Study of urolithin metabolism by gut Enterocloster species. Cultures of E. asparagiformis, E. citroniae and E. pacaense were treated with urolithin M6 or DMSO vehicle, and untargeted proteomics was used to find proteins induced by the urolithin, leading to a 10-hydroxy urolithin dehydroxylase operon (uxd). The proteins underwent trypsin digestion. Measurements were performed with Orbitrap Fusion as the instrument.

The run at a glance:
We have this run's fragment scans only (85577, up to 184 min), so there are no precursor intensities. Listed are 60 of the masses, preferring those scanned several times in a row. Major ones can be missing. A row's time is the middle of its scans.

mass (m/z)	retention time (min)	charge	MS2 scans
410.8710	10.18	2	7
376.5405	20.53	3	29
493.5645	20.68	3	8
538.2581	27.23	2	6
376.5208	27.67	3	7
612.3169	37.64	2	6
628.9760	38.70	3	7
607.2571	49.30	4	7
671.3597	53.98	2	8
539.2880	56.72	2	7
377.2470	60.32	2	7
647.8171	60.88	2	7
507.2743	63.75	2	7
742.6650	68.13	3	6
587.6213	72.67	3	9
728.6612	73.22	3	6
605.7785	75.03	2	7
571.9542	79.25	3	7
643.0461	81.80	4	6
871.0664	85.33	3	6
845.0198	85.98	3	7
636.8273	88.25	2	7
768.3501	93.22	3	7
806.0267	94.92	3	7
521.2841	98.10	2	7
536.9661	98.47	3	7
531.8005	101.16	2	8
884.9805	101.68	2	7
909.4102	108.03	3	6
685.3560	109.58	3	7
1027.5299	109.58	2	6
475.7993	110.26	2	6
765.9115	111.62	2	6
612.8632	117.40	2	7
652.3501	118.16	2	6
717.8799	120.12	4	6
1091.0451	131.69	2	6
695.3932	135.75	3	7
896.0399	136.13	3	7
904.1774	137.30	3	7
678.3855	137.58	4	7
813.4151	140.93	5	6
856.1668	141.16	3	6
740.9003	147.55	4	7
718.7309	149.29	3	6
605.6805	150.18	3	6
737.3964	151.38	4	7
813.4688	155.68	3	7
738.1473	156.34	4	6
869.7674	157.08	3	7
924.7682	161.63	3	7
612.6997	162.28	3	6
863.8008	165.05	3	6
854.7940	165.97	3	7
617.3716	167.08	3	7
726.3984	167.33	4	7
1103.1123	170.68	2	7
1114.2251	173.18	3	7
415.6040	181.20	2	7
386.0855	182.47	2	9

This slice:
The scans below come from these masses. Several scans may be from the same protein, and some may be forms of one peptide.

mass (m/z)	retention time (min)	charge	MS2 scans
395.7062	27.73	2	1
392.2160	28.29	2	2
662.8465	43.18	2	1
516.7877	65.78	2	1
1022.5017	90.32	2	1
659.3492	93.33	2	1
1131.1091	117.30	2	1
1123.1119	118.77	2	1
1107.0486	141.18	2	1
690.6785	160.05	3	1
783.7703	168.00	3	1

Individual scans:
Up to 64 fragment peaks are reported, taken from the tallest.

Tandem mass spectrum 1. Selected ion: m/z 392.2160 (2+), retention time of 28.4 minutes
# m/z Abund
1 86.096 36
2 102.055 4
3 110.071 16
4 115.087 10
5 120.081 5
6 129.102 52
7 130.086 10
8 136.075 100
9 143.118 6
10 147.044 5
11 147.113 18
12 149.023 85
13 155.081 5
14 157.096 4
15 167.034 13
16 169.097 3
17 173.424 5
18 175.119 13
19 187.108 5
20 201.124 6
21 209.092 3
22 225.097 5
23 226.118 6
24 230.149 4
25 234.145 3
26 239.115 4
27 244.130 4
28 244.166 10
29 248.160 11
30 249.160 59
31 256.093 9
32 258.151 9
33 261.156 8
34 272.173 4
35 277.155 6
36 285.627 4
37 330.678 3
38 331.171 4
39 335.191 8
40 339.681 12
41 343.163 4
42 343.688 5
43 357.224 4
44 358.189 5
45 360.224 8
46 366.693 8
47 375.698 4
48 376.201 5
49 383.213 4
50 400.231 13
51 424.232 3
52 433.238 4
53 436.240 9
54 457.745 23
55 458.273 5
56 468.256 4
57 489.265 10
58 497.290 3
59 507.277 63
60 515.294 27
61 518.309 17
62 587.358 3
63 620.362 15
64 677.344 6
Hits:
#1 YIATSTK (confidence 0.99)
Source protein: Pyrophosphate--fructose 6-phosphate 1-phosphotransferase (pfp, A0A3E2VFB2, Enterocloster citroniae)
Peak identities: Imm-Y (136.08), y5 (507.28), a2 (249.16), y1-18 (129.10), Imm-L/I (86.10), y1 (147.11), y6 (620.36), y2 (248.16), y1-17 (130.09), y5-18 (489.27), y4 (436.24), y3 (335.19), b2 (277.16), parent-18(2+) (383.21), y2-18 (230.15)

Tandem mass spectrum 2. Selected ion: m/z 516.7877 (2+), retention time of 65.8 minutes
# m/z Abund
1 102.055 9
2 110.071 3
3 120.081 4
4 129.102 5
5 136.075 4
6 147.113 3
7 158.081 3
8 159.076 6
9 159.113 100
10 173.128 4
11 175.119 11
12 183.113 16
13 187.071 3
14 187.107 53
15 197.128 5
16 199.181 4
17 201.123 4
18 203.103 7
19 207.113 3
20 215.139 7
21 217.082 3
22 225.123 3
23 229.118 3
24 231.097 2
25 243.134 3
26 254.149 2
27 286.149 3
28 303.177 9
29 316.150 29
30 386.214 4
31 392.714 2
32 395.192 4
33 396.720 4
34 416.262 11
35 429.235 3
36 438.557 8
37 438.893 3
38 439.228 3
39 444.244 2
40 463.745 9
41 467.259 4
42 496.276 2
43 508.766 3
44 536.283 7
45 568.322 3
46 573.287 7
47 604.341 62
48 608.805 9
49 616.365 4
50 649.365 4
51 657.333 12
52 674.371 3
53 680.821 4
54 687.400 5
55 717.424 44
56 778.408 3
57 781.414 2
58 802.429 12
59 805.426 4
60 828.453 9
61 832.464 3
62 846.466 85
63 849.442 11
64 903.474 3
Hits:
#1 SVELSTLQR (confidence 0.99)
Source protein: Pyrophosphate--fructose 6-phosphate 1-phosphotransferase (pfp, A0A3E2VFB2, Enterocloster citroniae)
Peak identities: a2 (159.11), y7 (846.47), y5 (604.34), b2 (187.11), y6 (717.42), b3 (316.15), internal-LS-18 (183.11), y1 (175.12), y3 (416.26), Imm-E (102.06), y2 (303.18), y7-18 (828.45), internal-TL (215.14), internal-TL-18 (197.13), internal-LS (201.12), internal-LS-28 (173.13), b4 (429.24), y2-17 (286.15), internal-VE (229.12), internal-EL-18 (225.12), internal-EL (243.13)

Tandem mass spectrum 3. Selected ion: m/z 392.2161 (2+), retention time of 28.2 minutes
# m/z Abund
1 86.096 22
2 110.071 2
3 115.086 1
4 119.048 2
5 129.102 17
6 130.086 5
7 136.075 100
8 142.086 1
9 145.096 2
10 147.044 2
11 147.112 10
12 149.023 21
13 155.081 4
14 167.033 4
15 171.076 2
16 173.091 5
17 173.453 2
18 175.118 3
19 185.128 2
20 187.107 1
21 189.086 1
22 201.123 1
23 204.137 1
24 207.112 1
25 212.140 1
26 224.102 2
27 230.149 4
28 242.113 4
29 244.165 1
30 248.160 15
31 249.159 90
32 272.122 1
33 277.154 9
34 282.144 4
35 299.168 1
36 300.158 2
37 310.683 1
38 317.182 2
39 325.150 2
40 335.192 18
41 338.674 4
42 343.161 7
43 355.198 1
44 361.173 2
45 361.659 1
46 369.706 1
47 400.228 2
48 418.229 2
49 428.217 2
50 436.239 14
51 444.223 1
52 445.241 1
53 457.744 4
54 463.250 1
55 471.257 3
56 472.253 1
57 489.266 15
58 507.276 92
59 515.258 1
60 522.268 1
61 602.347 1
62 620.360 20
Same precursor as scan 1 and at about the same time. Shared peaks include scan 1's b2, y1, y2, y3, y4, y5 and y6.
Hits:
#1 YIATSTK (confidence 0.99)
Source protein: Pyrophosphate--fructose 6-phosphate 1-phosphotransferase (pfp, A0A3E2VFB2, Enterocloster citroniae)
Peak identities: Imm-Y (136.08), y5 (507.28), a2 (249.16), Imm-L/I (86.10), y6 (620.36), y3 (335.19), y1-18 (129.10), y2 (248.16), y5-18 (489.27), y4 (436.24), y1 (147.11), b2 (277.15), y1-17 (130.09), internal-AT (173.09), internal-AT-18 (155.08), y2-18 (230.15), internal-TS-18 (171.08), y3-18 (317.18), y4-18 (418.23), internal-AT-28 (145.10), internal-IA (185.13), internal-ATST (361.17), y6-18 (602.35), y6(2+) (310.68), internal-TS (189.09)

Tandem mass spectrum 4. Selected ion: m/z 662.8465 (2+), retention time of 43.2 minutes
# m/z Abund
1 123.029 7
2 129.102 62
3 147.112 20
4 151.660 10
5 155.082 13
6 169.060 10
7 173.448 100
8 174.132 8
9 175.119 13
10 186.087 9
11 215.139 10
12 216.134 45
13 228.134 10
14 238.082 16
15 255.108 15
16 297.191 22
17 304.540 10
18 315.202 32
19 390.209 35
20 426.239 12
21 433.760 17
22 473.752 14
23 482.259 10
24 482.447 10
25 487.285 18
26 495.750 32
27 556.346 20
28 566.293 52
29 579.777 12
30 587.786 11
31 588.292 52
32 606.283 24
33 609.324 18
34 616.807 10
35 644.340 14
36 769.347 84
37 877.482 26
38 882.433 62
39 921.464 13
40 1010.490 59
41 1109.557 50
Hits:
#1 SKVQIYTDGSAR (confidence 0.99)
Source protein: Ribonuclease H (rnhA, A0A3E2VGW2, Enterocloster citroniae)
Peak identities: y7 (769.35), y8 (882.43), y9 (1010.49), y10 (1109.56), b2 (216.13), y4 (390.21), b3 (315.20), y6 (606.28), b3-18 (297.19), b5 (556.35), y1 (175.12), b4-17 (426.24), internal-VQ (228.13)

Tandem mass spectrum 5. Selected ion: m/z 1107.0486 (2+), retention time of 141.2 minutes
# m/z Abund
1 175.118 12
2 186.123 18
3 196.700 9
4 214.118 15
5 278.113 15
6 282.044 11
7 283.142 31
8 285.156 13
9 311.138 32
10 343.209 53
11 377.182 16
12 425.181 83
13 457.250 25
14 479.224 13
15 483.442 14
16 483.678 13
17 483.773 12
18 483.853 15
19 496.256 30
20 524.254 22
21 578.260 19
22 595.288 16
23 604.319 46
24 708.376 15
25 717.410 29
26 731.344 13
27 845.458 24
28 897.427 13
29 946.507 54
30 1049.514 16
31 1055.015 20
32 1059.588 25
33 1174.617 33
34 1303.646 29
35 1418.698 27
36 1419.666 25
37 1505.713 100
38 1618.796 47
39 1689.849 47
Hits:
#1 FYNVALSDEDITQIFNPAR (confidence 0.99)
Source protein: ABC transporter substrate-binding protein (ABID13_005043, A0A3E2VJK3, Enterocloster citroniae)
Peak identities: y13 (1505.71), b3 (425.18), y8 (946.51), y3 (343.21), y15 (1689.85), y14 (1618.80), y5 (604.32), y10 (1174.62), b2 (311.14), a2 (283.14), a4 (496.26), y11 (1303.65), y6 (717.41), y12 (1418.70), y9 (1059.59), y4 (457.25), y7 (845.46), b4 (524.25), b5-17 (578.26), internal-NV-28 (186.12), b5 (595.29), internal-YNV (377.18), internal-NV (214.12), b6 (708.38), internal-YN (278.11), internal-NVA (285.16), y1 (175.12)

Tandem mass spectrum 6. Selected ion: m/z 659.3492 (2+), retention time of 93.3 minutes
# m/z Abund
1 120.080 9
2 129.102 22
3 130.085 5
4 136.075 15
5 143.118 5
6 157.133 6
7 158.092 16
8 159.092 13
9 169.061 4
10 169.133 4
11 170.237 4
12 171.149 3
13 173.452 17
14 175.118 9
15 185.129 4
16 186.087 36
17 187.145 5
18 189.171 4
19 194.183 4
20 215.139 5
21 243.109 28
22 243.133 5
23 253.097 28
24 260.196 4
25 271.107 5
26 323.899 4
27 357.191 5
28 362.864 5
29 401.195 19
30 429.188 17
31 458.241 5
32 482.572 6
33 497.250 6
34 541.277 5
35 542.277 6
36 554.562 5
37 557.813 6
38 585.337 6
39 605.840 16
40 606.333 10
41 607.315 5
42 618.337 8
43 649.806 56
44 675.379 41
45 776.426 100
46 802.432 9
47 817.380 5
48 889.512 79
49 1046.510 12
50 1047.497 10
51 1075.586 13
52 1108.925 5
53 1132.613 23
Hits:
#1 NAGWLTGSTALAR (confidence 0.99)
Source protein: Pyrophosphate--fructose 6-phosphate 1-phosphotransferase (pfp, A0A3E2VFB2, Enterocloster citroniae)
Peak identities: y8 (776.43), y9 (889.51), y7 (675.38), b2 (186.09), b3 (243.11), y11 (1132.61), a4 (401.20), b4 (429.19), a2 (158.09), y10 (1075.59), Imm-W (159.09), y1 (175.12), b5 (542.28), internal-AL-28 (157.13), internal-LT (215.14), internal-GWL (357.19), internal-LT-28 (187.15), internal-GWLT (458.24), internal-AL (185.13), b2-17 (169.06)

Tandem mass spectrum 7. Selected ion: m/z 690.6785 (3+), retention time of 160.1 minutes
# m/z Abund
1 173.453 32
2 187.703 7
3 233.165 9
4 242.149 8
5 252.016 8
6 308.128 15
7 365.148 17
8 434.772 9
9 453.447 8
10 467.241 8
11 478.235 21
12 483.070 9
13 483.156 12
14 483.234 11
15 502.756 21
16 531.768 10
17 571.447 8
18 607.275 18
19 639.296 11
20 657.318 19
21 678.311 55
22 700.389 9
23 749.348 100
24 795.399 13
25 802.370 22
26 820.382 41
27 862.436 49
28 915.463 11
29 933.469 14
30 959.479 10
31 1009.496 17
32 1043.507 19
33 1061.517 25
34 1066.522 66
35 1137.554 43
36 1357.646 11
Hits:
#1 QLAGTADYLAGFLAAELGC[+58.0055]K (confidence 0.90)
Source protein: Pyrophosphate--fructose 6-phosphate 1-phosphotransferase (pfp, A0A3E2VFB2, Enterocloster citroniae)
Peak identities: y7 (749.35), y10 (1066.52), y6 (678.31), y8 (862.44), y11 (1137.55), b8 (820.38), b11 (1061.52), b8-18 (802.37), y4 (478.24), b7 (657.32), b11-18 (1043.51), y5 (607.28), y9 (1009.50), y3 (365.15), y2 (308.13), b9 (933.47), b9-18 (915.46), b2 (242.15)

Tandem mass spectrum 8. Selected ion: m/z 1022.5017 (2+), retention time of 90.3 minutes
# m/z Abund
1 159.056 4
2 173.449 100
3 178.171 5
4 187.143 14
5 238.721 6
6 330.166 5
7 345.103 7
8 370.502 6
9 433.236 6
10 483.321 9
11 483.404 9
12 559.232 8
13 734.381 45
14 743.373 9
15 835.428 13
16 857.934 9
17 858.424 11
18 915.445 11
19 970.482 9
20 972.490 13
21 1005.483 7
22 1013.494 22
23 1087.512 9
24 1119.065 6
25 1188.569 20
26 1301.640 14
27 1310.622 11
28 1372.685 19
Hits:
#1 TIDNDLALTDHTPGFGSAAK (confidence 0.99)
Source protein: Pyrophosphate--fructose 6-phosphate 1-phosphotransferase (pfp, A0A3E2VFB2, Enterocloster citroniae)
Peak identities: y8 (734.38), parent-18(2+) (1013.49), y12 (1188.57), y14 (1372.69), y13 (1301.64), a2 (187.14), y9 (835.43), y10 (972.49), y18(2+) (915.45), b12 (1310.62), y17(2+) (857.93), y11 (1087.51), b5 (559.23), internal-DND (345.10), y5 (433.24), b3 (330.17)

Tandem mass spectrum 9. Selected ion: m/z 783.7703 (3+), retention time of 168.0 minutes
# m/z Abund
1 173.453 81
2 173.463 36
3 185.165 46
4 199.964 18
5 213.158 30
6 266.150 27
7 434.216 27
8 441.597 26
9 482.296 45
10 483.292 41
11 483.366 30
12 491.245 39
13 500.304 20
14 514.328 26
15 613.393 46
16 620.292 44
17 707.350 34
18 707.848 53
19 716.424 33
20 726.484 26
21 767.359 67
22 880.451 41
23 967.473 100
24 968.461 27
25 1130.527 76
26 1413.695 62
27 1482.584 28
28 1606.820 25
Hits:
#1 IVISSLLPLPSVYSLFEGSAEK (confidence 0.99)
Source protein: ABC transporter substrate-binding protein (ABID13_005043, A0A3E2VJK3, Enterocloster citroniae)
Peak identities: y9 (967.47), y10 (1130.53), y7 (767.36), y13 (1413.70), y13(2+)+i (707.85), a2 (185.17), b6 (613.39), b5-18 (482.30), y6 (620.29), y8 (880.45), y5 (491.25), y13(2+) (707.35), b2 (213.16), y4 (434.22), b7 (726.48), y15-17 (1606.82), b5 (500.30)

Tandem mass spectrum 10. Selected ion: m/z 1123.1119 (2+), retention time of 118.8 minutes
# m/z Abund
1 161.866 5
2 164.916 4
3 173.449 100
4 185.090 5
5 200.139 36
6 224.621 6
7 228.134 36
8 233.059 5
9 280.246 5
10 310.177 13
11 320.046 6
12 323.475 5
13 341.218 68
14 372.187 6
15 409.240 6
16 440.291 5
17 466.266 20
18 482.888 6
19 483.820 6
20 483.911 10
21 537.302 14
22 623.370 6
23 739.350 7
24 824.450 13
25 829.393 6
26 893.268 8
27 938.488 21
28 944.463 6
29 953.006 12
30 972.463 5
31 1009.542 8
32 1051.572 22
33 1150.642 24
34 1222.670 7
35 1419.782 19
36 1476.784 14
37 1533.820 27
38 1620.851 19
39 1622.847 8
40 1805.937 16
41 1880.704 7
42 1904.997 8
Hits:
#1 NIIVGQSGGPTAVINSSLAGVYK (confidence 0.99)
Source protein: Pyrophosphate--fructose 6-phosphate 1-phosphotransferase (pfp, A0A3E2VFB2, Enterocloster citroniae)
Peak identities: b3 (341.22), b2 (228.13), a2 (200.14), y16 (1533.82), y11 (1150.64), y10 (1051.57), y9 (938.49), y4 (466.27), y17 (1620.85), y14 (1419.78), y19 (1805.94), y15 (1476.78), y5 (537.30), y2 (310.18), y8 (824.45), y20(2+) (953.01), y20 (1905.00), y21(2+) (1009.54), internal-VGQS (372.19), y3 (409.24), b4 (440.29)

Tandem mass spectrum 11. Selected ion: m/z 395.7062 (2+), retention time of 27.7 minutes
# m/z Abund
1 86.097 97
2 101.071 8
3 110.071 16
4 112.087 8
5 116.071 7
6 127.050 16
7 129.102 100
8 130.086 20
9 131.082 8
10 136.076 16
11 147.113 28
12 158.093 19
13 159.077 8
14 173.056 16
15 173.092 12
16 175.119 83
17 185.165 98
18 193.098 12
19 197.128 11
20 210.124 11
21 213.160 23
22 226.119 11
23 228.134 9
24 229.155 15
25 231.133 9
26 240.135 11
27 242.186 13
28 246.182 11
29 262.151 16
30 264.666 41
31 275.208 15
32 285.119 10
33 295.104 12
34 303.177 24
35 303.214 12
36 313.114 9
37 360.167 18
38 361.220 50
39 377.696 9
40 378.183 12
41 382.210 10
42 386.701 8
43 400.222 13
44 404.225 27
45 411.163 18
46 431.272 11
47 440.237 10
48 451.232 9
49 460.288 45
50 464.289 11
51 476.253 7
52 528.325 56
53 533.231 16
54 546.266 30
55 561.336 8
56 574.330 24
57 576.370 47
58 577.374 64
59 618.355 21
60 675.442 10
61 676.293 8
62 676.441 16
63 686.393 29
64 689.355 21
Hits:
#1 GDGTVVSR (confidence 0.95)
Source protein: DUF4825 domain-containing protein (GPL26_05230, A0AA41FCI5, Enterocloster citroniae)
Peak identities: y1 (175.12), y3 (361.22), y4 (460.29), y6 (618.36), y1-17 (158.09), b2 (173.06), y2 (262.15), b4-18 (313.11), y5 (561.34), Imm-R-17 (112.09), parent-18(2+) (386.70)

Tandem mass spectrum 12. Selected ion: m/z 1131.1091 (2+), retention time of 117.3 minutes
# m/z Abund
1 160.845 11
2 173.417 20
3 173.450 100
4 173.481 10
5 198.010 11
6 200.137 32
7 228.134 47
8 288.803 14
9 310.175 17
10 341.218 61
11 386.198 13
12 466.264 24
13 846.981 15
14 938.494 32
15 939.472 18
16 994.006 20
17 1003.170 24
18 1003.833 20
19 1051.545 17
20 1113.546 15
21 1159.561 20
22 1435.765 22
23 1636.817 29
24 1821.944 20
Hits:
#1 NIIVGQSGGPTSVINSSLAGVYK (confidence 0.90)
Source protein: a variant or close relative of Pyrophosphate--fructose 6-phosphate 1-phosphotransferase (pfp, A0A3E2VFB2, Enterocloster citroniae)
Peak identities: b3 (341.22), b2 (228.13), a2 (200.14), y9 (938.49), y4 (466.26), y14 (1435.77), y19 (1821.94), y2 (310.18)

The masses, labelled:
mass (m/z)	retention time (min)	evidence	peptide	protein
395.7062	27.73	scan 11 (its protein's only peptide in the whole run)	GDGTVVSR	DUF4825 domain-containing protein (A0AA41FCI5) (rests on one peptide)
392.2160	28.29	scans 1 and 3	YIATSTK	pfp
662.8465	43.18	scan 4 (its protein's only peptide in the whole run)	SKVQIYTDGSAR	rnhA (rests on one peptide)
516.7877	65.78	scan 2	SVELSTLQR	pfp
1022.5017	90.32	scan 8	TIDNDLALTDHTPGFGSAAK	pfp
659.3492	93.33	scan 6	NAGWLTGSTALAR	pfp
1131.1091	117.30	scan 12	NIIVGQSGGPTSVINSSLAGVYK	a variant or close relative of pfp
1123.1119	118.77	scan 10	NIIVGQSGGPTAVINSSLAGVYK	pfp
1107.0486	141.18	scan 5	FYNVALSDEDITQIFNPAR	ABC transporter substrate-binding protein (A0A3E2VJK3)
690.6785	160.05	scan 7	QLAGTADYLAGFLAAELGC[+58.0055]K	pfp
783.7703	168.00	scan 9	IVISSLLPLPSVYSLFEGSAEK	ABC transporter substrate-binding protein (A0A3E2VJK3)

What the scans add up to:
- Scans 1, 2, 3, 6, 7, 8, 10 and 12: 7 peptides of Pyrophosphate--fructose 6-phosphate 1-phosphotransferase (pfp, A0A3E2VFB2, Enterocloster citroniae) or of its close relatives.
- Scans 5 and 9: 2 peptides of ABC transporter substrate-binding protein (ABID13_005043, A0A3E2VJK3, Enterocloster citroniae). These scans cover residues 75-96 and 366-384 of its 389 residues.